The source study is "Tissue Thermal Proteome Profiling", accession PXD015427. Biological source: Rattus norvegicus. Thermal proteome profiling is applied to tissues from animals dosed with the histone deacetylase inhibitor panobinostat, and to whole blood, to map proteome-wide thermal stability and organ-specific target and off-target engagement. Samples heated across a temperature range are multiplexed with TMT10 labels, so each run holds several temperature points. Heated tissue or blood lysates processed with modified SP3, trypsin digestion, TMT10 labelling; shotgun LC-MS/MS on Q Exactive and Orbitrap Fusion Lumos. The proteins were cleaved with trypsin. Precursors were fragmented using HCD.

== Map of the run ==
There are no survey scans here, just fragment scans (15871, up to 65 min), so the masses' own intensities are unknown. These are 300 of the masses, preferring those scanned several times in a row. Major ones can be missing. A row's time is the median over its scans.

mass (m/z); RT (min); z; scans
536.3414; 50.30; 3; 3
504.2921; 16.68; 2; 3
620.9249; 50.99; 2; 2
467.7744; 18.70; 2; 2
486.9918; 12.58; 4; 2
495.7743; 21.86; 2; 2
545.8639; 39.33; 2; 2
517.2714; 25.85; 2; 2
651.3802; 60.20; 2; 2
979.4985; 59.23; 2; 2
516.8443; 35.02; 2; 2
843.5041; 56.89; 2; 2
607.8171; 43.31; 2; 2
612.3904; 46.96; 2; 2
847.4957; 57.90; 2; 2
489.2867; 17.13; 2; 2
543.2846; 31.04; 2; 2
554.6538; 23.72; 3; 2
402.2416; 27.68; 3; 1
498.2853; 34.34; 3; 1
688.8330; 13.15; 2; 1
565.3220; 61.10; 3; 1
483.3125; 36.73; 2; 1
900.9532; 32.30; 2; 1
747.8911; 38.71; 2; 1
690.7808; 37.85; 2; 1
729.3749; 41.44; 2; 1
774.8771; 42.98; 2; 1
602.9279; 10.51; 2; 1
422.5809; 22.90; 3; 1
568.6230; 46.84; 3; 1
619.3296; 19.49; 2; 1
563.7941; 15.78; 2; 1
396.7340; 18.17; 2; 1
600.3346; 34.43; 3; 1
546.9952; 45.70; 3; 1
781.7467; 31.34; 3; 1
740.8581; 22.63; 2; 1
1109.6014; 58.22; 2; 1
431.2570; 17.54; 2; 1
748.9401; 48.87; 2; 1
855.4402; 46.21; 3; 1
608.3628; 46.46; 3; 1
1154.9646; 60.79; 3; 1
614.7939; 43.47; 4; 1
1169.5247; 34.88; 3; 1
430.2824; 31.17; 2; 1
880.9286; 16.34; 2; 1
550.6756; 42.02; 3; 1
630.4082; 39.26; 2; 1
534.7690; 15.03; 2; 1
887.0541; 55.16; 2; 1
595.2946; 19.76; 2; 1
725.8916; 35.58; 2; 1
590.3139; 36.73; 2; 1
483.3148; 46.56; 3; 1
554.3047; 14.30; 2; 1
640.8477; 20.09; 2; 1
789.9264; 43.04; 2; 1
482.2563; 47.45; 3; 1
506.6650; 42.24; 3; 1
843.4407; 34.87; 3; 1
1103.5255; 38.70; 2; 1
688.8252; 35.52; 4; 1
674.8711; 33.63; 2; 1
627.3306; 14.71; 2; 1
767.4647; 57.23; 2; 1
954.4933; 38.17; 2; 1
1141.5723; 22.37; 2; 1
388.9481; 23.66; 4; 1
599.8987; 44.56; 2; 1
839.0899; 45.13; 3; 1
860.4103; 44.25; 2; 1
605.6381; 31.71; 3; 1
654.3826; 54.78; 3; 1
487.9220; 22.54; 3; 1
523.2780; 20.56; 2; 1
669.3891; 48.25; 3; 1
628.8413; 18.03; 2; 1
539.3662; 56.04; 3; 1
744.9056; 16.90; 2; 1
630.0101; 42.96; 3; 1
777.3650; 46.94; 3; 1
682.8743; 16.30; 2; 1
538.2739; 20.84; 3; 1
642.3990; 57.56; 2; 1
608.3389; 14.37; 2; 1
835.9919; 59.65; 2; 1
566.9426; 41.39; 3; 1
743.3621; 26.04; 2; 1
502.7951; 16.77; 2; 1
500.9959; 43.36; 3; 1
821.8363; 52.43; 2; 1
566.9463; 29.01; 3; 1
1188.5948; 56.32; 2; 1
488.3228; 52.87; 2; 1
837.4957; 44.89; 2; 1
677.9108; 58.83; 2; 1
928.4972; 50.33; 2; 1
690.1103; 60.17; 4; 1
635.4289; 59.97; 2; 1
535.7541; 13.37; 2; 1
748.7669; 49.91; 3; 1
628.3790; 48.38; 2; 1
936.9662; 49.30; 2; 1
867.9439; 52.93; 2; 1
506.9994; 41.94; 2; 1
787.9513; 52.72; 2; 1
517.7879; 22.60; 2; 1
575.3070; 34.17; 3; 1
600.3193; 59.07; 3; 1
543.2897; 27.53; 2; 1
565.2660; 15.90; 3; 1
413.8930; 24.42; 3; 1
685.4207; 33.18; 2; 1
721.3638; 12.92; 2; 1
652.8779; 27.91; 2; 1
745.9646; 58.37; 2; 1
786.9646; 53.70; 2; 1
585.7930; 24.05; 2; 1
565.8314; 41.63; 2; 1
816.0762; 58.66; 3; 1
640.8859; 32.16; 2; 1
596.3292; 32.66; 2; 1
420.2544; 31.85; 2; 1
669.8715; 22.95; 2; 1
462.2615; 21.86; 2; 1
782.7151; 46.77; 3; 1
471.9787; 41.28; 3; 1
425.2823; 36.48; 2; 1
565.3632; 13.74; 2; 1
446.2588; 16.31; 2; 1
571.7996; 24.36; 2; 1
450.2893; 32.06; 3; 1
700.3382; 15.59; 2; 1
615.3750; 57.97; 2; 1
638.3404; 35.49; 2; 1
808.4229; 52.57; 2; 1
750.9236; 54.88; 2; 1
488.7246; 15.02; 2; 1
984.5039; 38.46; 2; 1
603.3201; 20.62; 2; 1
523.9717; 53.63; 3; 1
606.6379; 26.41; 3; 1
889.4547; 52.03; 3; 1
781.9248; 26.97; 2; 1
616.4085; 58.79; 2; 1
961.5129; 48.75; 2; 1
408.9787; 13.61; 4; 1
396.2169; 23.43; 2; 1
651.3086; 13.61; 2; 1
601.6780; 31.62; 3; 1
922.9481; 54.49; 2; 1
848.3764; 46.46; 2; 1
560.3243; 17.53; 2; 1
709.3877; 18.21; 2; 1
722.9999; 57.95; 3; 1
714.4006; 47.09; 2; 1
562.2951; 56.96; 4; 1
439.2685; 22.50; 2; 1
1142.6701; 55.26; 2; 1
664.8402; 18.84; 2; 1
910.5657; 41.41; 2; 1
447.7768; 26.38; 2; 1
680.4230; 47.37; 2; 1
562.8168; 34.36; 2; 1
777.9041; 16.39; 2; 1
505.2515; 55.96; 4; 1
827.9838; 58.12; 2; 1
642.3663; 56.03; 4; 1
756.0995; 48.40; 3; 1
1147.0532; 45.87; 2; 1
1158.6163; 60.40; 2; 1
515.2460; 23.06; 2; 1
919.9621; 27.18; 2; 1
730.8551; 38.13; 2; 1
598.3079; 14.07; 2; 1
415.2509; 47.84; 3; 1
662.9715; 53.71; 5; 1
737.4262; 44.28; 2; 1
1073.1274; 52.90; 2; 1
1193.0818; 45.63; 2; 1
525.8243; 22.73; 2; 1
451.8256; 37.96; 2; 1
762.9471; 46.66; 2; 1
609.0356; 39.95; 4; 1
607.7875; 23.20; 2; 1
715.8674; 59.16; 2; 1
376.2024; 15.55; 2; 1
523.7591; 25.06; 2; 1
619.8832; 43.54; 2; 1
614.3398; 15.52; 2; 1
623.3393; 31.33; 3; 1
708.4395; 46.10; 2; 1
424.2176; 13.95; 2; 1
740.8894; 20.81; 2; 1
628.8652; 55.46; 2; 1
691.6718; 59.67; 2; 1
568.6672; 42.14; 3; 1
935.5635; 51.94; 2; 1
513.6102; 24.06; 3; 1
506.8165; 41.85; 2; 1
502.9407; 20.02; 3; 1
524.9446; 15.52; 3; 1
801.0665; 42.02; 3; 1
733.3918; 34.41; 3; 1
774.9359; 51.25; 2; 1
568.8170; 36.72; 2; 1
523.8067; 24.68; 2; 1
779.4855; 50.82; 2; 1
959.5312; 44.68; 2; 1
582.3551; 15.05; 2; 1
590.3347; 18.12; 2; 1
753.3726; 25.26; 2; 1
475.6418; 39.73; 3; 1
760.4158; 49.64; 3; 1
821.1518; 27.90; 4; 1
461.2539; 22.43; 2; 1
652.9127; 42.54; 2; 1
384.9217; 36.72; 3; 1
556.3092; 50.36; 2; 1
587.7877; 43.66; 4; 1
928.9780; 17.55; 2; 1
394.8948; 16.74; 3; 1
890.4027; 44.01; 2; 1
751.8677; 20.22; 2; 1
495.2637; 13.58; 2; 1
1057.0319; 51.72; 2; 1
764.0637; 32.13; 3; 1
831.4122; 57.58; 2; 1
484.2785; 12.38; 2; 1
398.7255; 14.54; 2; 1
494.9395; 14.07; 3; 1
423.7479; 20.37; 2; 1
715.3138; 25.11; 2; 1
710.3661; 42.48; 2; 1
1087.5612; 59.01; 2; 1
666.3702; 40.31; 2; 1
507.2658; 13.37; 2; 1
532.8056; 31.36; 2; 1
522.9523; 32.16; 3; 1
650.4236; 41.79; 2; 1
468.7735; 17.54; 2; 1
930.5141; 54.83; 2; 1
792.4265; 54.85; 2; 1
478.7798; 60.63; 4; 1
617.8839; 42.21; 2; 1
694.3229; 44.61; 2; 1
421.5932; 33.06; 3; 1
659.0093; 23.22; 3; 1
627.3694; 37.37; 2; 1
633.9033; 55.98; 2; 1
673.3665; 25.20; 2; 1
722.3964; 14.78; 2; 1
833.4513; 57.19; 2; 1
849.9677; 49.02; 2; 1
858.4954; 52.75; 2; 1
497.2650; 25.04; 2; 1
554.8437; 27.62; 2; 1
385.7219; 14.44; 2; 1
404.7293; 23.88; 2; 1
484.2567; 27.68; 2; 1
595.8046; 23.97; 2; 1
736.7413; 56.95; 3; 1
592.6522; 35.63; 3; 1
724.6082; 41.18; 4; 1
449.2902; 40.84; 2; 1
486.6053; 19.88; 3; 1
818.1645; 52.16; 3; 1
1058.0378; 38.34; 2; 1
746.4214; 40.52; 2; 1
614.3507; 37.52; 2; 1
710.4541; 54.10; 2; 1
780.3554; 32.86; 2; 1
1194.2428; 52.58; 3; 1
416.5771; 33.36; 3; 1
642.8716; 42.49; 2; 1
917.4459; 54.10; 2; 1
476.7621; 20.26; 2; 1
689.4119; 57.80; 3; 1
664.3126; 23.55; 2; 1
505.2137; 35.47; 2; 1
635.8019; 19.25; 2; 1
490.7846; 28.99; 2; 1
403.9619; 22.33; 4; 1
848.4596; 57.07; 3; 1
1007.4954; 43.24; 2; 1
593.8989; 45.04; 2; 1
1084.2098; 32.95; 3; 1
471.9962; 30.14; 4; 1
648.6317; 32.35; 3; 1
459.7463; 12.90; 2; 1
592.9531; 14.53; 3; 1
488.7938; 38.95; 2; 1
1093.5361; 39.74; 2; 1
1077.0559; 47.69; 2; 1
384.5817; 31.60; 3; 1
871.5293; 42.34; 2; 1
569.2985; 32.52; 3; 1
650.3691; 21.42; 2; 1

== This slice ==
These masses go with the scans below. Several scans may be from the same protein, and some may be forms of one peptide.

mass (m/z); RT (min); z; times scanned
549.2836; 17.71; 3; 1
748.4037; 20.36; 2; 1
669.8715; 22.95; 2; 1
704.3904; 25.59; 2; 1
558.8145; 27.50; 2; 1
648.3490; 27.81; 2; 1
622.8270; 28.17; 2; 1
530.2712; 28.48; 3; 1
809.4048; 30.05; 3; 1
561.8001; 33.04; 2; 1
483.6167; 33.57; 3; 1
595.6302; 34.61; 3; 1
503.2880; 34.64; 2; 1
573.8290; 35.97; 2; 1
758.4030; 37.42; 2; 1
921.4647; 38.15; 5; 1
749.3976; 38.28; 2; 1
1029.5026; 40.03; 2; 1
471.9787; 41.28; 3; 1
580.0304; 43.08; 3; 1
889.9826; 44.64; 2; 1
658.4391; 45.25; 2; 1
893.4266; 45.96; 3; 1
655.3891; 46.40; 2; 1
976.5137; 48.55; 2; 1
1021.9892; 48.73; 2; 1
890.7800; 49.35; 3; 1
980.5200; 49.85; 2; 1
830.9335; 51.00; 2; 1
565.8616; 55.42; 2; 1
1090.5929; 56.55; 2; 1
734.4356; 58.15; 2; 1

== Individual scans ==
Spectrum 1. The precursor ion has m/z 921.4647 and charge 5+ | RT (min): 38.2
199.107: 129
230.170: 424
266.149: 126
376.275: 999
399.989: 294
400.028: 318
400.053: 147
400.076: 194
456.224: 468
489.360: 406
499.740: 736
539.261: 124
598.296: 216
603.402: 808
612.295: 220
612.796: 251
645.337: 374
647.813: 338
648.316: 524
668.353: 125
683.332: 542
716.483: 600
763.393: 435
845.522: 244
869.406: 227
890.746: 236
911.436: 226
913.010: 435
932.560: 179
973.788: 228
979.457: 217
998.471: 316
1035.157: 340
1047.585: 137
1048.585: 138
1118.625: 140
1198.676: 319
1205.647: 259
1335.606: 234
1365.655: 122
Best candidate: [TMT6plex]-AETHQDSPQAAPC[Carbamidomethyl]TAPAGHREPEPPAPAPTVSADSELNLK[TMT6plex]
Confidence: probable, 90%
Source protein: EF-hand domain family, member D1 (Efhd1, D4A9T5)
Matched peaks: 376.275 y1; 603.402 y3; 499.740 b7++; 716.483 y4; 683.332 b11++; 648.316 PAGHRE internal; 456.224 b6++; 230.170 intact tag; 489.360 y2; 647.813 b10++; 998.471 b7; 1205.647 y9; 612.796 b9++ 13C; 845.522 y5; 911.436 b6; 612.295 b9++; 932.560 y6; 1118.625 y8; 1048.585 y7 13C; 1047.585 y7; 199.107 PT internal; 266.149 PPA internal; 668.353 b4; 539.261 b8-H2O++; 1365.655 b11

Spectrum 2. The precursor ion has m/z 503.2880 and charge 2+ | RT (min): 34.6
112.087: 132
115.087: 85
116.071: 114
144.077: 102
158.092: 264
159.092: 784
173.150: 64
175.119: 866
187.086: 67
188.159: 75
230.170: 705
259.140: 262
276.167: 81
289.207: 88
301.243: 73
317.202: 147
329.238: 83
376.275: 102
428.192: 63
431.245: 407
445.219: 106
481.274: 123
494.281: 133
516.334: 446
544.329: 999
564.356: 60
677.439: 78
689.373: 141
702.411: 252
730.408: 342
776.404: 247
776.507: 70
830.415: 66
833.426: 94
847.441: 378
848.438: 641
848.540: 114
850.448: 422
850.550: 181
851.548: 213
Best candidate: [TMT6plex]-SGGLWTR
Confidence: secure, 99%
Source protein: Nuclear cap-binding protein subunit 3 (Ncbp3, D3ZXL5)
Matched peaks: 544.329 b4; 175.119 y1; 159.092 W immonium; 230.170 intact tag; 516.334 a4; 431.245 b3; 730.408 b5; 158.092 y1-NH3; 259.140 y2-NH3; 702.411 a5; 317.202 b1; 689.373 y6; 494.281 p-H2O++; 112.087 R-NH3 immonium; 445.219 y3-NH3; 289.207 a1; 276.167 y2

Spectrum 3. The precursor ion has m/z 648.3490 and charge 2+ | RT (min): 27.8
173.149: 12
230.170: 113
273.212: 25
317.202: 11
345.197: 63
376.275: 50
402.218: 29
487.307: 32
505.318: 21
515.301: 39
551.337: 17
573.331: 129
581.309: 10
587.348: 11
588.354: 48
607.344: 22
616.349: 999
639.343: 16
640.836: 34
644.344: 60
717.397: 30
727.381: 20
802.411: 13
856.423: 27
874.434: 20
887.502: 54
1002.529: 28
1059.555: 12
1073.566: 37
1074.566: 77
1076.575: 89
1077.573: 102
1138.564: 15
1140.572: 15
Best candidate: [TMT6plex]-DGLEM[Oxidation]EK[TMT6plex]
Confidence: probable, 90%
Source protein: Translationally-controlled tumor protein (Tpt1, P63029)
Matched peaks: 616.349 a4; 230.170 intact tag; 345.197 b1; 644.344 b4; 887.502 y6-CH4SO; 376.275 y1; 588.354 y3-CH4SO; 515.301 b3; 487.307 a3; 717.397 y4-CH4SO; 402.218 b2; 856.423 b6-CH4SO; 505.318 y2; 727.381 b5-CH4SO; 639.343 p-H2O++; 317.202 a1

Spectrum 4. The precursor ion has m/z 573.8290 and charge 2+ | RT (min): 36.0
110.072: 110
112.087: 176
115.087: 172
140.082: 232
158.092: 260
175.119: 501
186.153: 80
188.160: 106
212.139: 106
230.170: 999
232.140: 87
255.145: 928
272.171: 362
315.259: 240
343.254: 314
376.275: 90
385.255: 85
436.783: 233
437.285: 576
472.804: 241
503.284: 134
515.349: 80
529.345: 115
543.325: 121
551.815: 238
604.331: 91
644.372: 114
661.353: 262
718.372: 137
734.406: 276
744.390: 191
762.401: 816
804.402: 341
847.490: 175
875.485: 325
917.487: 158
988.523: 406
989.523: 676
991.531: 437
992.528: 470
Best candidate: [TMT6plex]-LC[Carbamidomethyl]TGTLPR
Confidence: secure, 99%
Source protein: Granzyme-like protein 2 (Mcpt10, Q06606) (or a close relative)
Matched peaks: 230.170 intact tag; 255.145 y2-NH3; 762.401 b5; 175.119 y1; 272.171 y2; 804.402 y7; 875.485 b6; 343.254 b1; 734.406 a5; 661.353 b4; 158.092 y1-NH3; 315.259 a1; 744.390 b5-H2O; 112.087 R-NH3 immonium; 847.490 a6; 503.284 b2; 543.325 y5; 644.372 y6; 604.331 b3; 385.255 y3

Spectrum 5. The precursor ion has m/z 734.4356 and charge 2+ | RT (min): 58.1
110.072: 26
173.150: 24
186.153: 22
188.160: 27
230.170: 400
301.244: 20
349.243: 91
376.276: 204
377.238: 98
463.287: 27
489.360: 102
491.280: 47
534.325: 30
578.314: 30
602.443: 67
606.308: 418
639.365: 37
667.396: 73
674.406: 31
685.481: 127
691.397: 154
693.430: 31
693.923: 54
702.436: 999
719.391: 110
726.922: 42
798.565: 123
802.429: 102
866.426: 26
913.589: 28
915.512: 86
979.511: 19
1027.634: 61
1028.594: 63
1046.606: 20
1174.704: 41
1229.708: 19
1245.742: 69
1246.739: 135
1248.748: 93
Best candidate: [TMT6plex]-FNDIM[Oxidation]LLK[TMT6plex]
Confidence: secure, 99%
Source protein: Granzyme-like protein 2 (Mcpt10, Q06606) (or a close relative)
Matched peaks: 702.436 p-CH4SO++; 606.308 b3; 230.170 intact tag; 376.276 y1; 691.397 a4; 685.481 y4-CH4SO; 798.565 y5-CH4SO; 719.391 b4; 489.360 y2; 802.429 b5-CH4SO; 377.238 b1; 349.243 a1; 915.512 b6-CH4SO; 602.443 y3; 1028.594 b7-CH4SO; 1027.634 y7-CH4SO; 491.280 b2; 578.314 a3; 913.589 y6-CH4SO; 463.287 a2; 866.426 b5; 979.511 b6

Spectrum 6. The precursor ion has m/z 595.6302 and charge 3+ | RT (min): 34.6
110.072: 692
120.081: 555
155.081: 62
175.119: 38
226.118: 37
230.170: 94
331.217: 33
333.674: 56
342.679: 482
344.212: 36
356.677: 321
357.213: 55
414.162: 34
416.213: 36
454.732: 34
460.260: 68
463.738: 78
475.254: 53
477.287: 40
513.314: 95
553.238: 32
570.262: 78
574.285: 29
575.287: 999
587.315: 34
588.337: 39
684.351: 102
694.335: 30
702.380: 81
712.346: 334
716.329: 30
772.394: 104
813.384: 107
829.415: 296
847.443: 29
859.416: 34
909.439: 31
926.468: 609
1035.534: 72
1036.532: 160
Best candidate: [TMT6plex]-TEDHFPGSGDRPQL
Confidence: secure, 99%
Source protein: Cappuccino homolog (Mouse) (Bloc1s4, A6IJX8)
Matched peaks: 575.287 b3; 110.072 H immonium; 926.468 y9; 120.081 F immonium; 712.346 b4; 356.677 b4++; 829.415 y8; 772.394 y7; 684.351 a4; 513.314 y4; 230.170 intact tag; 463.738 y9++; 570.262 PGSGDR internal; 460.260 b2; 155.081 PG internal; 357.213 y3; 226.118 PQ internal; 414.162 PGSGD internal; 454.732 y9-H2O++; 859.416 b5; 331.217 b1; 909.439 y9-NH3; 694.335 b4-H2O

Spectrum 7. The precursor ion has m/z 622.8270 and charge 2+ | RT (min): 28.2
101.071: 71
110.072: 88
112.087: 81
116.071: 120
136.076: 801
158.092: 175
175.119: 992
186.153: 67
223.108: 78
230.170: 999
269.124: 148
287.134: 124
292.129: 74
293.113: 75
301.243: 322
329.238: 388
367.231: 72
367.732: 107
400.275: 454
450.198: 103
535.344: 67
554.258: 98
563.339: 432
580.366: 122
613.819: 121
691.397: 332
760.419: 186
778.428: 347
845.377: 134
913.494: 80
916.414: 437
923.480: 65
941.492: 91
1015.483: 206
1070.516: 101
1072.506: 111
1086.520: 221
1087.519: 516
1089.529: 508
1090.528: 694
Best candidate: [TMT6plex]-VAYQSYER
Confidence: secure, 99%
Source protein: Transmembrane and coiled-coil domain family 2 (Tmcc2, D3ZE26)
Matched peaks: 230.170 intact tag; 175.119 y1; 136.076 Y immonium; 400.275 b2; 916.414 y7; 563.339 b3; 329.238 b1; 778.428 b5; 691.397 b4; 301.243 a1; 760.419 b5-H2O; 158.092 y1-NH3; 845.377 y6; 287.134 y2-NH3; 613.819 p-H2O++; 450.198 y3-NH3; 554.258 y4; 941.492 b6; 112.087 R-NH3 immonium; 913.494 a6; 293.113 YE internal; 292.129 YQ internal; 101.071 Q immonium; 535.344 a3; 923.480 b6-H2O

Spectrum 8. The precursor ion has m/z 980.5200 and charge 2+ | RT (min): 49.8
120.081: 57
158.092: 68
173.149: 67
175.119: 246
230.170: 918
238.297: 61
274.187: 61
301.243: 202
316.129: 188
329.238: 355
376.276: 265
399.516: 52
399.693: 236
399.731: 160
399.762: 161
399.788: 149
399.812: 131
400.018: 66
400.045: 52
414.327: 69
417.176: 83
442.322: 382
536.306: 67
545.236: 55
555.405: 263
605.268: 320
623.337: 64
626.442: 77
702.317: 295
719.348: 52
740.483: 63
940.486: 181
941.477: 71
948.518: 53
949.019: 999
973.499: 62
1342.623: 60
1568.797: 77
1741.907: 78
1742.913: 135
Best candidate: [TMT6plex]-VLLANTDM[Oxidation]SFSC[Carbamidomethyl]K[TMT6plex]
Confidence: secure, 99%
Source protein: NFAT activating protein with ITAM motif 1 (Nfam1, F1M0C3)
Matched peaks: 230.170 intact tag; 442.322 b2; 329.238 b1; 376.276 y1; 555.405 b3; 301.243 a1; 626.442 b4; 414.327 a2; 536.306 y2; 623.337 y3; 740.483 b5; 120.081 F immonium; 948.518 p-CH4SO++

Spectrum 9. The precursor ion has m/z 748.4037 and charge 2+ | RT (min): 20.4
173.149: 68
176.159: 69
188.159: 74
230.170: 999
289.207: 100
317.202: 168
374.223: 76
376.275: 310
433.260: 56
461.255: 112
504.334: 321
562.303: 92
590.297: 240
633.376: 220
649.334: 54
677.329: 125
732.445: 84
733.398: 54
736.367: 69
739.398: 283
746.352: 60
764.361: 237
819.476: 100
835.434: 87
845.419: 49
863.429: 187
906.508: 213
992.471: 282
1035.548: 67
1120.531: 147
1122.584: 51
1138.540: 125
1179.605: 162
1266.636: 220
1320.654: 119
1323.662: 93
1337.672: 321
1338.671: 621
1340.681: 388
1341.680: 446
Best candidate: [TMT6plex]-SGSESSVEQK[TMT6plex]
Confidence: secure, 99%
Source protein: Serine/arginine repetitive matrix 2 (Srrm2, A0A8I6A2Y2)
Matched peaks: 230.170 intact tag; 504.334 y2; 376.275 y1; 739.398 p-H2O++; 992.471 b8; 590.297 b4; 764.361 b6; 633.376 y3; 906.508 y6; 863.429 b7; 317.202 b1; 1179.605 y9; 1120.531 b9; 677.329 b5; 461.255 b3; 819.476 y5; 289.207 a1; 562.303 a4; 835.434 a7; 732.445 y4; 374.223 b2; 736.367 a6; 1035.548 y7; 746.352 b6-H2O; 433.260 a3; 649.334 a5; 1122.584 y8; 845.419 b7-H2O

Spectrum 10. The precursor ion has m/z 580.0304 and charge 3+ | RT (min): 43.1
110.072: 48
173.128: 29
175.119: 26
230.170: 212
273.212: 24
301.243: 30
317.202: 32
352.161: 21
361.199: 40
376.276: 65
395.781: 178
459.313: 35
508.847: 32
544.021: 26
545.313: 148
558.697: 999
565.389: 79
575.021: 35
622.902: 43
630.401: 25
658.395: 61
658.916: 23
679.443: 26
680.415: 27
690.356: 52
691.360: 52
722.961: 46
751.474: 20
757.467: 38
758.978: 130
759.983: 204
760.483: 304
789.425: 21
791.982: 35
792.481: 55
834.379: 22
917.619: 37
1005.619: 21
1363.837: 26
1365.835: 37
Best candidate: [TMT6plex]-SLDLVTM[Oxidation]K[TMT6plex]K[TMT6plex]
Confidence: probable, 90%
Source protein: Septin-11 (Septin11, B3GNI6) (or a close relative)
Matched peaks: 558.697 p-CH4SO+++; 230.170 intact tag; 545.313 b3; 376.276 y1; 658.395 b4; 757.467 b5; 917.619 y4-CH4SO; 317.202 b1; 630.401 a4

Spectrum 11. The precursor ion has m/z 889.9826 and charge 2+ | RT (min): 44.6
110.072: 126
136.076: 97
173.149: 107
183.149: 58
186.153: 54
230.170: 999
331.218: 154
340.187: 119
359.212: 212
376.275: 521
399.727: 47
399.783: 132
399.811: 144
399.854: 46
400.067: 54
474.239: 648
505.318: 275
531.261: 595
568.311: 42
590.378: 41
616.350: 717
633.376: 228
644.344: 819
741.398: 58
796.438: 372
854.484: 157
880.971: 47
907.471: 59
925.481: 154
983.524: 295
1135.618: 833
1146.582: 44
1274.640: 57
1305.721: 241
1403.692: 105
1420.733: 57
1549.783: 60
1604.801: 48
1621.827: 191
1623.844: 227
Best candidate: [TMT6plex]-EN[Deamidated]GLPLEYQEK[TMT6plex]
Confidence: secure, 99%
Source protein: gamma-glutamylcyclotransferase (Ggct, D3ZPV8)
Matched peaks: 230.170 intact tag; 1135.618 y7; 644.344 b4; 616.350 y3-NH3; 474.239 b2; 531.261 b3; 376.275 y1; 796.438 y4; 983.524 b7; 505.318 y2; 1305.721 y9; 633.376 y3; 359.212 b1; 854.484 b6; 925.481 y5; 331.218 a1; 340.187 PLE internal; 1403.692 b10; 136.076 Y immonium; 907.471 y5-H2O; 741.398 b5; 1274.640 b9; 880.971 p-H2O++; 1146.582 b8; 568.311 y7++

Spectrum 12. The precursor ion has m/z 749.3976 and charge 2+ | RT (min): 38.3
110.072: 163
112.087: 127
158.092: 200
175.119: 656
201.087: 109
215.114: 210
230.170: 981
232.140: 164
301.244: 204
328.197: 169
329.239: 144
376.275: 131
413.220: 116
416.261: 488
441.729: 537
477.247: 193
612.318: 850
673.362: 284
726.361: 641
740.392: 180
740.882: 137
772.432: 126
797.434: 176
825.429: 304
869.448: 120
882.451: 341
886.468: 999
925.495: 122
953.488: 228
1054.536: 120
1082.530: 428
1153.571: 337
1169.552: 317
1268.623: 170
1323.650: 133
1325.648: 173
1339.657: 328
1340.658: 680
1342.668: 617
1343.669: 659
Best candidate: [TMT6plex]-VN[Ammonia-loss]ADNVGAEALGR
Confidence: favoured, 70%
Source protein: Hemoglobin subunit beta-2 (P11517) (or a close relative), if the peptide is right
Matched peaks: 886.468 y9; 230.170 intact tag; 612.318 b4; 175.119 y1; 726.361 b5; 416.261 y4; 1082.530 b9; 882.451 b7; 1153.571 b10; 1169.552 y12; 825.429 b6; 673.362 y7; 953.488 b8; 215.114 y2-NH3; 301.244 a1; 158.092 y1-NH3; 740.392 p-H2O++; 797.434 a6; 328.197 y3-NH3; 232.140 y2; 329.239 b1; 740.882 p-NH3++; 112.087 R-NH3 immonium; 772.432 y8; 925.495 a8; 869.448 y9-NH3; 1054.536 y11-H2O; 201.087 AE internal

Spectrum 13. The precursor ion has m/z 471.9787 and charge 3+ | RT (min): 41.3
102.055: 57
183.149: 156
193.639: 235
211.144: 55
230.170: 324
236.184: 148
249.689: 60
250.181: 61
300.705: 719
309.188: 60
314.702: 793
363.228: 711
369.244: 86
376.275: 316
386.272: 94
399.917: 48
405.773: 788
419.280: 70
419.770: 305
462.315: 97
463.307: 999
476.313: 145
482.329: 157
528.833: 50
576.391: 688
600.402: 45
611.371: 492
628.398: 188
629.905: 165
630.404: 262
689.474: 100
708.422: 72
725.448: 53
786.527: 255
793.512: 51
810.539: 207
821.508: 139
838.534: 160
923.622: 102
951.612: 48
Best candidate: [TMT6plex]-RLEPIISK[TMT6plex]
Confidence: secure, 99%
Source protein: Aldehyde oxidase 1 (Aox1, Q9Z0U5)
Matched peaks: 463.307 y2; 314.702 b3++; 363.228 b4++; 576.391 y3; 611.371 b3-NH3; 230.170 intact tag; 376.275 y1; 419.770 b5++; 786.527 y5; 193.639 b1++; 810.539 a5; 628.398 b3; 838.534 b5; 482.329 b2-NH3; 183.149 PI-CO internal; 476.313 b6++; 821.508 b5-NH3; 923.622 a6; 689.474 y4; 386.272 b1; 708.422 b4-NH3; 250.181 b2++; 102.055 E immonium; 211.144 PI internal; 725.448 b4; 951.612 b6; 600.402 a3

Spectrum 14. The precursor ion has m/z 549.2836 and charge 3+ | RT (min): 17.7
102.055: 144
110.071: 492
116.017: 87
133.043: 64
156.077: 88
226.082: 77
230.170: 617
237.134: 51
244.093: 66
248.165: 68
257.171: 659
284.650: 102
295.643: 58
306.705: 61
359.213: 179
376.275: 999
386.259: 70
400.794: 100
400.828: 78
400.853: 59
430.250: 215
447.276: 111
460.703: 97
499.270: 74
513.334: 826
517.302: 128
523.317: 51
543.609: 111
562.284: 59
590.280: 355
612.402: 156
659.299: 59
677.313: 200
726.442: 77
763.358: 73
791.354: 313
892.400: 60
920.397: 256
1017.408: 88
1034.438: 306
Best candidate: [TMT6plex]-EAC[Carbamidomethyl]SNENVHK[TMT6plex]
Confidence: secure, 99%
Source protein: FMR1 autosomal homolog 2 (Fxr2, A0A8J8YNR6)
Matched peaks: 376.275 y1; 513.334 y2; 257.171 y2++; 230.170 intact tag; 110.071 H immonium; 590.280 b3; 791.354 b5; 1034.438 b7; 920.397 b6; 430.250 b2; 677.313 b4; 359.213 b1; 612.402 y3; 102.055 E immonium; 543.609 p-NH3+++; 1017.408 b7-NH3; 726.442 y4; 226.082 NE-H2O internal; 763.358 a5; 244.093 NE internal; 133.043 C(cam) immonium; 306.705 y3++; 892.400 a6; 562.284 a3; 659.299 b4-H2O; 237.134 VH internal

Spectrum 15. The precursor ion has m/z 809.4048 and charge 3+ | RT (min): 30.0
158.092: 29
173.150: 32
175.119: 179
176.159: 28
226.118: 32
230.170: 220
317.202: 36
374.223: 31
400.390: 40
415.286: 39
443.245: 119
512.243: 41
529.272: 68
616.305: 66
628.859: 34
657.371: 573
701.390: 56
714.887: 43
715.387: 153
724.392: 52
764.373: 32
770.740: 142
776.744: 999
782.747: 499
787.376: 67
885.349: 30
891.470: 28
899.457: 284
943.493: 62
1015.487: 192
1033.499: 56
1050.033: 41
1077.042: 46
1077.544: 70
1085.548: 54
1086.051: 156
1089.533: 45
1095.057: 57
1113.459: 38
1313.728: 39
Best candidate: [TMT6plex]-SGS[Phospho]SQELDGK[TMT6plex]PSVSPQER
Confidence: probable, 95%
Source protein: Serine/arginine repetitive matrix 2 (Srrm2, A0A8I6A2Y2)
Matched peaks: 776.744 p-H3PO4+++; 657.371 y10++; 899.457 y8; 230.170 intact tag; 1015.487 b8-H3PO4; 175.119 y1; 443.245 b3-H3PO4; 529.272 y4; 787.376 b6-H3PO4; 616.305 y5; 943.493 y15++; 714.887 y11++; 512.243 y4-NH3; 1313.728 y10; 415.286 GK[TMT6plex] internal; 1113.459 b8; 317.202 b1; 628.859 y9++; 226.118 PQ internal; 764.373 b10++; 374.223 b2; 885.349 b6; 158.092 y1-NH3; 891.470 y14-NH3++

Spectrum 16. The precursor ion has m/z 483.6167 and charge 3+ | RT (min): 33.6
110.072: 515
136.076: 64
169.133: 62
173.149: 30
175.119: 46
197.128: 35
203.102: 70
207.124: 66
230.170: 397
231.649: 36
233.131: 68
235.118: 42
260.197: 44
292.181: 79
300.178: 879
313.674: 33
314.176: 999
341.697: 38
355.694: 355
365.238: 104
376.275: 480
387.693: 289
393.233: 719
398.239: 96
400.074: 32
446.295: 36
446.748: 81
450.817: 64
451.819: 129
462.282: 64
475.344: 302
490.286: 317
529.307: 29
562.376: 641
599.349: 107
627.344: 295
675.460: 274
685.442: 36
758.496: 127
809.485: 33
Best candidate: [TMT6plex]-YPHM[Oxidation]LSVK[TMT6plex]
Confidence: secure, 99%
Source protein: U6 snRNA-associated Sm-like protein LSm2 (Lsm2, A6KTP7)
Matched peaks: 314.176 b3++; 393.233 b1; 562.376 y3; 110.072 H immonium; 376.275 y1; 230.170 intact tag; 490.286 b2; 475.344 y2; 627.344 b3; 387.693 b4++; 675.460 y4; 758.496 y5-CH4SO; 599.349 a3; 365.238 a1; 207.124 PH-CO internal; 136.076 Y immonium; 462.282 p-CH4SO+++; 235.118 PH internal

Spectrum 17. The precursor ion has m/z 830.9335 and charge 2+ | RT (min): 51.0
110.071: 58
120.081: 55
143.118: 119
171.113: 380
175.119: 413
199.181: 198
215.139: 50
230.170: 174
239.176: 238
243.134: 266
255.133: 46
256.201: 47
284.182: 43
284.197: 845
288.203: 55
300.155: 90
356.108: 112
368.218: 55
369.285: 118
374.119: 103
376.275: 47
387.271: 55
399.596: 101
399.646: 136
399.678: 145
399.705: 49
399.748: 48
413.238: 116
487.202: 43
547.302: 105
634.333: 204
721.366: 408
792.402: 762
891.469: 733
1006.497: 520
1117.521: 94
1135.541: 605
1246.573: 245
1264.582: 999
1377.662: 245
Best candidate: LGLIEEDVASSC[Carbamidomethyl]VLR
Confidence: secure, 99%
Source protein: Serine/arginine repetitive matrix 2 (Srrm2, A0A8I6A2Y2)
Matched peaks: 1264.582 y11; 284.197 b3; 792.402 y7; 891.469 y8; 1135.541 y10; 1006.497 y9; 175.119 y1; 721.366 y6; 171.113 b2; 243.134 IE internal; 1246.573 y11-H2O; 1377.662 y12; 634.333 y5; 143.118 a2; 413.238 GLIE internal; 356.108 EED-H2O internal; 547.302 y4; 374.119 EED internal; 1117.521 y10-H2O; 288.203 y2; 387.271 y3; 215.139 IE-CO internal; 256.201 a3; 487.202 IEED internal

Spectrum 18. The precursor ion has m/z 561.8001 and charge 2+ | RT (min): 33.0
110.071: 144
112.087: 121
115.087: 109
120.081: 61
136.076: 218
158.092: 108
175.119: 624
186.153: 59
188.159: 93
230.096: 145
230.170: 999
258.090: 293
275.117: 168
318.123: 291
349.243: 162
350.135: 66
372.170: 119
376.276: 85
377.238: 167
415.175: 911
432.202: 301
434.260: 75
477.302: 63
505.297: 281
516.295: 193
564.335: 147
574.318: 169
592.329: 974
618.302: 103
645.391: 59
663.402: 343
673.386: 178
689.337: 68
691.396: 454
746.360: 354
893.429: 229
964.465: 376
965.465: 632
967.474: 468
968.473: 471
Best candidate: [TMT6plex]-FGASVPC[Carbamidomethyl]R
Confidence: secure, 99%
Source protein: Histone-lysine N-methyltransferase 2D (Kmt2d, A0A0G2JVD6)
Matched peaks: 230.170 intact tag; 592.329 b4; 415.175 y3-NH3; 175.119 y1; 691.396 b5; 746.360 y7; 663.402 a5; 432.202 y3; 258.090 PC[Carbamidomethyl] internal; 318.123 y2-NH3; 505.297 b3; 673.386 b5-H2O; 574.318 b4-H2O; 377.238 b1; 349.243 a1; 564.335 a4; 230.096 PC[Carbamidomethyl]-CO internal; 112.087 R-NH3 immonium; 158.092 y1-NH3; 618.302 y5; 434.260 b2; 689.337 y6; 477.302 a3; 120.081 F immonium

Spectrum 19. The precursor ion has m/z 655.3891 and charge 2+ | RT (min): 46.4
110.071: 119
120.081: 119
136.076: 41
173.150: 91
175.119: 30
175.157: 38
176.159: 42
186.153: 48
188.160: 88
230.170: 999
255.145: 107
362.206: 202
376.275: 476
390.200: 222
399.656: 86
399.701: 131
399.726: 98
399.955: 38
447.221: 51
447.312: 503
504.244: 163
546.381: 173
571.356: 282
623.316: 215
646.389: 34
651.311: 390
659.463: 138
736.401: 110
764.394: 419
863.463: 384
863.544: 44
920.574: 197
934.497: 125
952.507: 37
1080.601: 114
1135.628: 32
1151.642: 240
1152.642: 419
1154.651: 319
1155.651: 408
Best candidate: [TMT6plex]-C[Carbamidomethyl]GGFLVAK[TMT6plex]
Confidence: secure, 99%
Source protein: Granzyme-like protein 2 (Mcpt10, Q06606) (or a close relative)
Matched peaks: 230.170 intact tag; 447.312 y2; 376.275 y1; 764.394 b5; 651.311 b4; 863.463 b6; 390.200 b1; 623.316 a4; 362.206 a1; 920.574 y7; 546.381 y3; 504.244 b3; 659.463 y4; 934.497 b7; 120.081 F immonium; 736.401 a5; 447.221 b2

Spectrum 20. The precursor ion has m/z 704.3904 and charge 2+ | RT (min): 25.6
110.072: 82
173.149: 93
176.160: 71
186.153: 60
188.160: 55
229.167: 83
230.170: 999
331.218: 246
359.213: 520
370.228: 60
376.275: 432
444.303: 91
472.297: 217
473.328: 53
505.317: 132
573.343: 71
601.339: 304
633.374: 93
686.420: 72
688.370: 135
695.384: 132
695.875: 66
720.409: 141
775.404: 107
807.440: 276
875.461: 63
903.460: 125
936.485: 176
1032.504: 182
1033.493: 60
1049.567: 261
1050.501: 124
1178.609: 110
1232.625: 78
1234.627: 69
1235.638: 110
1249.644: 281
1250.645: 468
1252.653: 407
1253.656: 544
Best candidate: [TMT6plex]-ELESSQEK[TMT6plex]
Confidence: secure, 99%
Source protein: Neuron navigator 1 (Nav1, D4A5I4)
Matched peaks: 230.170 intact tag; 359.213 b1; 376.275 y1; 601.339 b3; 807.440 y5; 1049.567 y7; 331.218 a1; 472.297 b2; 1032.504 b7; 936.485 y6; 720.409 y4; 688.370 b4; 695.384 p-H2O++; 505.317 y2; 903.460 b6; 775.404 b5; 633.374 y3; 444.303 a2; 573.343 a3; 695.875 p-NH3++; 875.461 a6

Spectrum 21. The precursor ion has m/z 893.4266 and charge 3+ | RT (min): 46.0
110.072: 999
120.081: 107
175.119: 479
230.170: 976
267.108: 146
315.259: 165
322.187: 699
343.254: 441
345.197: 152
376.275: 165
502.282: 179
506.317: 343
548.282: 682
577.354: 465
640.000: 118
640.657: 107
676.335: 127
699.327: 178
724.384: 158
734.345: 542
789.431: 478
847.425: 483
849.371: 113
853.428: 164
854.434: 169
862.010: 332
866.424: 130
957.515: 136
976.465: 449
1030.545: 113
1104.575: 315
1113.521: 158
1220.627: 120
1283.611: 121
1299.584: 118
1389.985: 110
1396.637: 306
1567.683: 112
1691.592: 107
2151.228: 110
Best candidate: [TMT6plex]-IYAM[Oxidation]EISDNPGEHELGEPEFR
Confidence: secure, 99%
Source protein: Adipocyte enhancer-binding protein 1 (Aebp1, A2RUV9)
Matched peaks: 110.072 H immonium; 230.170 intact tag; 322.187 y2; 548.282 y4; 734.345 y6; 847.425 y7; 175.119 y1; 789.431 b5-CH4SO; 577.354 b3; 976.465 y8; 343.254 b1; 506.317 b2; 1104.575 b8-CH4SO; 1396.637 y12; 854.434 b5 13C; 315.259 a1; 853.428 b5; 724.384 b4; 1113.521 y9; 267.108 EH internal; 1299.584 y11; 120.081 F immonium

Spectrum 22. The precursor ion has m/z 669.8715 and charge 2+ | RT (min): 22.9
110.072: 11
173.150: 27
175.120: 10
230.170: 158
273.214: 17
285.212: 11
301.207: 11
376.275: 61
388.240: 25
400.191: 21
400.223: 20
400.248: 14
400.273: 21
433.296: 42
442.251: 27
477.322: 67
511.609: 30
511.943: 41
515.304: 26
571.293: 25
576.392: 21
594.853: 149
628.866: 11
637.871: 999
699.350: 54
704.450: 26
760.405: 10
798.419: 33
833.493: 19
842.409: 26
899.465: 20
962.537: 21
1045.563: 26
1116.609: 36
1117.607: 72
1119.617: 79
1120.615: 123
Best candidate: [TMT6plex]-M[Oxidation]EEQVTK[TMT6plex]
Confidence: probable, 90%
Source protein: Cappuccino homolog (Mouse) (Bloc1s4, A6IJX8)
Matched peaks: 637.871 p-CH4SO++; 230.170 intact tag; 477.322 y2; 376.275 y1; 699.350 b4-CH4SO; 798.419 b5-CH4SO; 442.251 b2-CH4SO; 704.450 y4; 571.293 b3-CH4SO; 962.537 y6; 576.392 y3; 899.465 b6-CH4SO; 833.493 y5

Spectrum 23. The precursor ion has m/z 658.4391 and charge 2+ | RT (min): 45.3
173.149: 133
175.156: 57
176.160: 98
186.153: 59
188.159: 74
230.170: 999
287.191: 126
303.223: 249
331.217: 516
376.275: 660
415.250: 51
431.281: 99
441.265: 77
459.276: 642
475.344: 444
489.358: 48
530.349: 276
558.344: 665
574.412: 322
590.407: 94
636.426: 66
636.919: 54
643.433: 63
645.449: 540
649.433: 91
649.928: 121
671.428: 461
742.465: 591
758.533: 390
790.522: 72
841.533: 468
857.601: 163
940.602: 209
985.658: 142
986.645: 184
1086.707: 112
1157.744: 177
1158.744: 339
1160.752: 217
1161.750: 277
Best candidate: [TMT6plex]-TQVIAVVK[TMT6plex]
Confidence: secure, 99%
Source protein: a variant or close relative of Granzyme-like protein 2 (Mcpt10, Q06606)
Matched peaks: 230.170 intact tag; 558.344 b3; 376.275 y1; 459.276 b2; 742.465 b5; 645.449 y4; 331.217 b1; 841.533 b6; 671.428 b4; 475.344 y2; 758.533 y5; 574.412 y3; 530.349 a3; 303.223 a1; 940.602 b7; 857.601 y6; 985.658 y7; 649.928 p-NH3++; 431.281 a2; 649.433 p-H2O++; 441.265 b2-H2O; 643.433 a4

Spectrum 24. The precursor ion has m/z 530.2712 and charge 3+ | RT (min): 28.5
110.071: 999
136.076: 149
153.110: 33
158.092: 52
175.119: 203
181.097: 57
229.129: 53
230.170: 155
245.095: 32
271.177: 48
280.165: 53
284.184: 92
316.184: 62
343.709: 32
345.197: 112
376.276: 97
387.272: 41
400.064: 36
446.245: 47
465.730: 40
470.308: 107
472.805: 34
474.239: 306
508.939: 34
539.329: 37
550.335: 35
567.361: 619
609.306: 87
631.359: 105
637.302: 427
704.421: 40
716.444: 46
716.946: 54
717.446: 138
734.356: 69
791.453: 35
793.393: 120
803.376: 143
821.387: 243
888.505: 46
Best candidate: [TMT6plex]-DEYPSHPM[Oxidation]VLR
Confidence: secure, 99%
Source protein: hyaluronoglucosaminidase (Cemip2, A0A0G2JZA7)
Matched peaks: 110.071 H immonium; 567.361 y5-CH4SO; 637.302 b3; 474.239 b2; 821.387 b5; 175.119 y1; 230.170 intact tag; 136.076 Y immonium; 803.376 b5-H2O; 793.393 a5; 345.197 b1; 470.308 y4-CH4SO; 631.359 y5; 284.184 y5-CH4SO++; 609.306 a3; 734.356 b4; 316.184 y5++; 158.092 y1-NH3; 271.177 y2-NH3; 446.245 a2; 888.505 y8-CH4SO; 387.272 y3; 704.421 y6-CH4SO; 791.453 y7-CH4SO; 508.939 p-CH4SO+++; 245.095 PM[Oxidation] internal

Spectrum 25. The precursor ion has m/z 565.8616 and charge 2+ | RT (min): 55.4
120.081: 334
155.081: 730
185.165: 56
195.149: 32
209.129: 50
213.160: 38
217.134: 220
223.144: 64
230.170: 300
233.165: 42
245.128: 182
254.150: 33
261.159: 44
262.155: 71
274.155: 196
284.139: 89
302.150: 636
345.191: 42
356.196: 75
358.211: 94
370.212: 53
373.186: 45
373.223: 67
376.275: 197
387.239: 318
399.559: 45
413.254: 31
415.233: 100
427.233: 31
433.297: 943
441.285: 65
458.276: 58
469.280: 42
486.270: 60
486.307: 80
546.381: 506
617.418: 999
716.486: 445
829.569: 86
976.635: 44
Best candidate: GPFLVALGK[TMT6plex]
Confidence: secure, 99%
Source protein: PDZ and LIM domain protein 5 (Pdlim5, Q62920)
Matched peaks: 617.418 y4; 433.297 y2; 155.081 b2; 302.150 b3; 546.381 y3; 716.486 y5; 120.081 F immonium; 387.239 a4; 230.170 intact tag; 217.134 PF-CO internal; 376.275 y1; 274.155 a3; 245.128 PF internal; 415.233 b4; 358.211 PFL internal; 284.139 b3-H2O; 829.569 y6; 185.165 LV-CO internal; 261.159 FL internal; 976.635 y7; 233.165 FL-CO internal; 213.160 LV internal

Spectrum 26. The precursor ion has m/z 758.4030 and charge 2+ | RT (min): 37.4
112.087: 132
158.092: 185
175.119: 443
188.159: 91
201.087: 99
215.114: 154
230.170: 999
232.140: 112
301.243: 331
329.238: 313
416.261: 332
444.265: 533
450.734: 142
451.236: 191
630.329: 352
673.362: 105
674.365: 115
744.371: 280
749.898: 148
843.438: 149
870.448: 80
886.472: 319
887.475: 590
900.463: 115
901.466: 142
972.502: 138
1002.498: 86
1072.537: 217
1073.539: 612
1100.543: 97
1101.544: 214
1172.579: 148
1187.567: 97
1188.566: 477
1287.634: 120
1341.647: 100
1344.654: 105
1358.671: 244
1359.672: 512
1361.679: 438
Best candidate: [TMT6plex]-VN[Deamidated]ADNVGAEALGR
Confidence: secure, 99%
Source protein: Hemoglobin subunit beta-2 (P11517) (or a close relative)
Matched peaks: 230.170 intact tag; 444.265 b2; 175.119 y1; 630.329 b4; 416.261 y4; 301.243 a1; 886.472 y9; 329.238 b1; 744.371 b5; 1072.537 y11; 158.092 y1-NH3; 215.114 y2-NH3; 843.438 b6; 112.087 R-NH3 immonium; 900.463 b7; 232.140 y2; 673.362 y7; 201.087 AE internal; 1187.567 y12; 1100.543 b9

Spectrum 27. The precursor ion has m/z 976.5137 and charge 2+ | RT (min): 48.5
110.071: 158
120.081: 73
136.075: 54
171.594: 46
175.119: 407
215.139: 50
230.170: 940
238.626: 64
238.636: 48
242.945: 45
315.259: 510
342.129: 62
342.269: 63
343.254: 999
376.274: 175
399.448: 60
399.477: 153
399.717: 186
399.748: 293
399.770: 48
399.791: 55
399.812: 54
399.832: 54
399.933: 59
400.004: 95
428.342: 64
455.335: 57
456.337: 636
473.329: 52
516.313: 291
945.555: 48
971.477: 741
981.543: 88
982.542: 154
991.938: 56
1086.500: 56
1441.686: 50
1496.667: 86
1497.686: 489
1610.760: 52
Best candidate: [TMT6plex]-IIPSPEDPNEDIVER
Confidence: probable, 90%
Source protein: Joining chain of multimeric IgA and IgM (Jchain, G3V6G1)
Matched peaks: 343.254 b1; 230.170 intact tag; 971.477 y8; 456.337 b2; 315.259 a1; 175.119 y1; 516.313 y4; 981.543 b7; 428.342 a2; 342.129 PED internal; 1086.500 y9

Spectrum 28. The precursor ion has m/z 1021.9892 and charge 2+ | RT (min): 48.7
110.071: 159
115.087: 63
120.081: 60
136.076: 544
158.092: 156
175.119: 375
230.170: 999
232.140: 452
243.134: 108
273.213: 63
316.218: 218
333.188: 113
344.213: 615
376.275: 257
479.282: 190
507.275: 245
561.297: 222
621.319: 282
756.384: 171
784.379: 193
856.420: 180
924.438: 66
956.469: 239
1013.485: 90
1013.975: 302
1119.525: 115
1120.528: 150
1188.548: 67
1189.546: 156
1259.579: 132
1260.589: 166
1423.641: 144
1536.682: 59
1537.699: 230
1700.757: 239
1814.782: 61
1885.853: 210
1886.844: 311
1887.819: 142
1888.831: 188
Best candidate: [TMT6plex]-NYNYATYYAESLEGR
Confidence: secure, 99%
Source protein: Ig-like domain-containing protein (A0ABK0LEA9)
Matched peaks: 230.170 intact tag; 344.213 b1; 136.076 Y immonium; 232.140 y2; 175.119 y1; 621.319 b3; 507.275 b2; 956.469 b6; 561.297 y5; 316.218 a1; 784.379 b4; 479.282 a2; 756.384 a4; 1260.589 y11 13C; 158.092 y1-NH3; 1120.528 b7 13C; 1259.579 y11; 1119.525 b7; 243.134 LE internal; 1013.485 p-NH3++; 1188.548 y10; 924.438 y8; 1536.682 y13

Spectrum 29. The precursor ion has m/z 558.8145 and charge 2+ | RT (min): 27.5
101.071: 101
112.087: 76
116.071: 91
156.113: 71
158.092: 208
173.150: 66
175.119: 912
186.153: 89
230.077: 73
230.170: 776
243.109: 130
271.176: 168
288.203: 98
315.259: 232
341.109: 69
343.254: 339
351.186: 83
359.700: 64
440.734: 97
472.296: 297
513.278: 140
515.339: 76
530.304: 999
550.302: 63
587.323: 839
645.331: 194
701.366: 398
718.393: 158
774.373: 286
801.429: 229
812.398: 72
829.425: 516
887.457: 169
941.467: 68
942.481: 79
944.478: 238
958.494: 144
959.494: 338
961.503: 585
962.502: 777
Best candidate: [TMT6plex]-IEDNQIR
Confidence: secure, 99%
Source protein: Adipocyte enhancer-binding protein 1 (Aebp1, A2RUV9)
Matched peaks: 530.304 y4; 175.119 y1; 587.323 b3; 230.170 intact tag; 829.425 b5; 701.366 b4; 343.254 b1; 472.296 b2; 774.373 y6; 315.259 a1; 801.429 a5; 158.092 y1-NH3; 645.331 y5; 271.176 y2-NH3; 513.278 y4-NH3; 243.109 NQ internal; 101.071 Q immonium; 288.203 y2; 112.087 R-NH3 immonium; 230.077 DN internal; 812.398 b5-NH3; 550.302 p-NH3++

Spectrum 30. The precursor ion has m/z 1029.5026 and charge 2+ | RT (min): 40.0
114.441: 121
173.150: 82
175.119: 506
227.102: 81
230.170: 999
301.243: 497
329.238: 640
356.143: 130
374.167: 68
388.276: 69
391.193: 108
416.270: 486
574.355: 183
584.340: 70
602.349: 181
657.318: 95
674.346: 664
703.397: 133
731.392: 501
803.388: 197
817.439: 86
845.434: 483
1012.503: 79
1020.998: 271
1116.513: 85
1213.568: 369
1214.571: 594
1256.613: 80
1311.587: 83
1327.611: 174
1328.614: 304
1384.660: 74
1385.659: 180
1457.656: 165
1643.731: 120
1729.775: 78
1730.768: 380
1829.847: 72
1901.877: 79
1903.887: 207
Best candidate: [TMT6plex]-VSWENPSPEEPSVSER
Confidence: secure, 99%
Source protein: Pleckstrin homology domain containing O2 (Plekho2, D3Z9K4)
Matched peaks: 230.170 intact tag; 674.346 y6; 329.238 b1; 175.119 y1; 731.392 b4; 301.243 a1; 416.270 b2; 845.434 b5; 1213.568 y11; 803.388 y7; 574.355 a3; 602.349 b3; 1327.611 y12; 703.397 a4; 356.143 PEE internal; 391.193 y3; 657.318 y6-NH3; 817.439 a5; 1116.513 y10; 227.102 PE internal; 1729.775 y15; 1384.660 b10; 584.340 b3-H2O; 388.276 a2; 374.167 y3-NH3

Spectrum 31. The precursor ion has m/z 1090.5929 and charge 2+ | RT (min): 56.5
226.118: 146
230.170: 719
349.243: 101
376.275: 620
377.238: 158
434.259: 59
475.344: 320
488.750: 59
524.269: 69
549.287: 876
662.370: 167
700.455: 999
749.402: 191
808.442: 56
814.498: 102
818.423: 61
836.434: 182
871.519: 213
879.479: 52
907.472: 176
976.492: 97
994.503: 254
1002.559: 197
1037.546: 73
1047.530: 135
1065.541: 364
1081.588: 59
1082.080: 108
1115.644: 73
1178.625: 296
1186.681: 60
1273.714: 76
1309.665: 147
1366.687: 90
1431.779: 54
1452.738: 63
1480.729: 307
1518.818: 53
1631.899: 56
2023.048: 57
Best candidate: [TMT6plex]-FGDLSSASAIMGNPQVK[TMT6plex]
Confidence: secure, 99%
Source protein: Hemoglobin subunit beta-2 (P11517) (or a close relative)
Matched peaks: 700.455 y4; 549.287 b3; 230.170 intact tag; 376.275 y1; 1065.541 b9; 475.344 y2; 1480.729 b13; 1178.625 b10; 994.503 b8; 871.519 y6; 1002.559 y7; 749.402 b5; 836.434 b6; 907.472 b7; 662.370 b4; 377.238 b1; 1309.665 b11; 226.118 PQ internal; 1047.530 b9-H2O; 1082.080 p-NH3++; 814.498 y5; 349.243 a1; 976.492 b8-H2O; 1366.687 b12; 1273.714 y10; 1037.546 a9; 1115.644 y8; 1452.738 a13; 818.423 b6-H2O; 1186.681 y9; 1081.588 p-H2O++; 434.259 b2; 808.442 a6; 1631.899 y14; 1431.779 y12; 1518.818 y13; 879.479 a7

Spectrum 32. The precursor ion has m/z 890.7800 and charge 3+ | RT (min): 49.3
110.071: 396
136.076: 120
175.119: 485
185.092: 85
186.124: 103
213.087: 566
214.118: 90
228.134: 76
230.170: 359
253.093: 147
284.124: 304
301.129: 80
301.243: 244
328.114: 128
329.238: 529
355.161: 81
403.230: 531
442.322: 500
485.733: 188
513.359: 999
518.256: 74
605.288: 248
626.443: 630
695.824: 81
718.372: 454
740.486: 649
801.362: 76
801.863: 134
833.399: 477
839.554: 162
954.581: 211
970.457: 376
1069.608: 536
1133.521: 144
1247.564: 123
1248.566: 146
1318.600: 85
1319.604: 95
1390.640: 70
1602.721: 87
Best candidate: [TMT6plex]-VIAINVDDPDAANYHDISDVER
Confidence: secure, 99%
Source protein: inorganic diphosphatase (Ppa1, Q499R7)
Matched peaks: 513.359 b3; 740.486 b5; 626.443 b4; 213.087 DP internal; 1069.608 b8; 403.230 y3; 329.238 b1; 442.322 b2; 175.119 y1; 833.399 y7; 718.372 y6; 110.071 H immonium; 970.457 y8; 230.170 intact tag; 284.124 PDA internal; 605.288 y5; 301.243 a1; 954.581 b7; 485.733 y8++; 839.554 b6; 253.093 HD internal; 1248.566 y10 13C; 1133.521 y9; 801.863 y14++ 13C; 328.114 DDP internal; 1247.564 y10; 136.076 Y immonium; 186.124 NV-CO internal; 1319.604 y11 13C; 214.118 NV internal; 1318.600 y11; 185.092 DP-CO internal; 355.161 PDAA internal; 301.129 YH internal; 801.362 y14++; 228.134 IN internal; 518.256 y4

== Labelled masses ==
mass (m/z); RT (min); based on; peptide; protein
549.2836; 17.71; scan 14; [TMT6plex]-EAC[Carbamidomethyl]SNENVHK[TMT6plex]; Fxr2
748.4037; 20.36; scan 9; [TMT6plex]-SGSESSVEQK[TMT6plex]; Srrm2
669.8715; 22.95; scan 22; [TMT6plex]-M[Oxidation]EEQVTK[TMT6plex]; Bloc1s4
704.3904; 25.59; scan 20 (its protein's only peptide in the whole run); [TMT6plex]-ELESSQEK[TMT6plex]; Nav1 (rests on one peptide)
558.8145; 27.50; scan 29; [TMT6plex]-IEDNQIR; Aebp1
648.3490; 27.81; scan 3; [TMT6plex]-DGLEM[Oxidation]EK[TMT6plex]; Tpt1
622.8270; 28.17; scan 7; [TMT6plex]-VAYQSYER; Tmcc2
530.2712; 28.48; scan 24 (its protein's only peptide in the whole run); [TMT6plex]-DEYPSHPM[Oxidation]VLR; Cemip2 (rests on one peptide)
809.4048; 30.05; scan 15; [TMT6plex]-SGS[Phospho]SQELDGK[TMT6plex]PSVSPQER; Srrm2
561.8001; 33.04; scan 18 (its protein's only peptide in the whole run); [TMT6plex]-FGASVPC[Carbamidomethyl]R; Kmt2d (rests on one peptide)
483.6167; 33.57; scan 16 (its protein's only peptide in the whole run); [TMT6plex]-YPHM[Oxidation]LSVK[TMT6plex]; Lsm2 (rests on one peptide)
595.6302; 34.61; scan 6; [TMT6plex]-TEDHFPGSGDRPQL; Bloc1s4
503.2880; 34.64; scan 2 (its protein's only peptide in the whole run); [TMT6plex]-SGGLWTR; Ncbp3 (rests on one peptide)
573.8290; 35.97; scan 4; [TMT6plex]-LC[Carbamidomethyl]TGTLPR; Mcpt10 (or a close relative)
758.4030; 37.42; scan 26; [TMT6plex]-VN[Deamidated]ADNVGAEALGR; Hemoglobin subunit beta-2 (P11517) (or a close relative)
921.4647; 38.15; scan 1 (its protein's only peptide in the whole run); [TMT6plex]-AETHQDSPQAAPC[Carbamidomethyl]TAPAGHREPEPPAPAPTVSADSELNLK[TMT6plex]; Efhd1 (rests on one peptide)
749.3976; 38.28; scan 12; [TMT6plex]-VN[Ammonia-loss]ADNVGAEALGR (uncertain); Hemoglobin subunit beta-2 (P11517) (or a close relative), if the peptide is right
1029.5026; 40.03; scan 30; [TMT6plex]-VSWENPSPEEPSVSER; Plekho2
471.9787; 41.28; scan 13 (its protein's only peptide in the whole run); [TMT6plex]-RLEPIISK[TMT6plex]; Aox1 (rests on one peptide)
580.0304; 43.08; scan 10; [TMT6plex]-SLDLVTM[Oxidation]K[TMT6plex]K[TMT6plex]; Septin11 (or a close relative)
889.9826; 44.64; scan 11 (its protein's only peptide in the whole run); [TMT6plex]-EN[Deamidated]GLPLEYQEK[TMT6plex]; Ggct (rests on one peptide)
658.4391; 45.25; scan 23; [TMT6plex]-TQVIAVVK[TMT6plex]; a variant or close relative of Mcpt10
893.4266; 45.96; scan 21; [TMT6plex]-IYAM[Oxidation]EISDNPGEHELGEPEFR; Aebp1
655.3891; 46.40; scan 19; [TMT6plex]-C[Carbamidomethyl]GGFLVAK[TMT6plex]; Mcpt10 (or a close relative)
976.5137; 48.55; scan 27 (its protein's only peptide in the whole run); [TMT6plex]-IIPSPEDPNEDIVER; Jchain (rests on one peptide)
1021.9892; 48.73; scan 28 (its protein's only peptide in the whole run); [TMT6plex]-NYNYATYYAESLEGR; Ig-like domain-containing protein (A0ABK0LEA9) (rests on one peptide)
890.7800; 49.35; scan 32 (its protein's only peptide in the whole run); [TMT6plex]-VIAINVDDPDAANYHDISDVER; Ppa1 (rests on one peptide)
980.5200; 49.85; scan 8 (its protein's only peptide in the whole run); [TMT6plex]-VLLANTDM[Oxidation]SFSC[Carbamidomethyl]K[TMT6plex]; Nfam1 (rests on one peptide)
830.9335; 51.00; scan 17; LGLIEEDVASSC[Carbamidomethyl]VLR; Srrm2
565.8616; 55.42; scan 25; GPFLVALGK[TMT6plex]; Pdlim5
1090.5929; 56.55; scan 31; [TMT6plex]-FGDLSSASAIMGNPQVK[TMT6plex]; Hemoglobin subunit beta-2 (P11517) (or a close relative)
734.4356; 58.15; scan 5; [TMT6plex]-FNDIM[Oxidation]LLK[TMT6plex]; Mcpt10 (or a close relative)

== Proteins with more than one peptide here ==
- Scans 4, 5, 19 and 23: 4 peptides of Granzyme-like protein 2 (Mcpt10, Q06606) or of its close relatives.
- Scans 6 and 22: 2 peptides of Cappuccino homolog (Mouse) (Bloc1s4, A6IJX8). These scans cover residues 151-157 and 202-215 of its 215 residues.
- Scans 9, 15 and 17: 3 peptides of Serine/arginine repetitive matrix 2 (Srrm2, A0A8I6A2Y2). These scans cover residues 1135-1149, 1476-1485 and 1498-1515 of its 2707 residues.
- Scans 21 and 29: 2 peptides of Adipocyte enhancer-binding protein 1 (Aebp1, A2RUV9). These scans cover residues 387-393 and 591-611 of its 1128 residues.
- Scans 26 and 31: 2 peptides of Hemoglobin subunit beta-2 (P11517). These scans cover residues 19-31 and 46-62 of its 147 residues. Scan 12 may belong here too.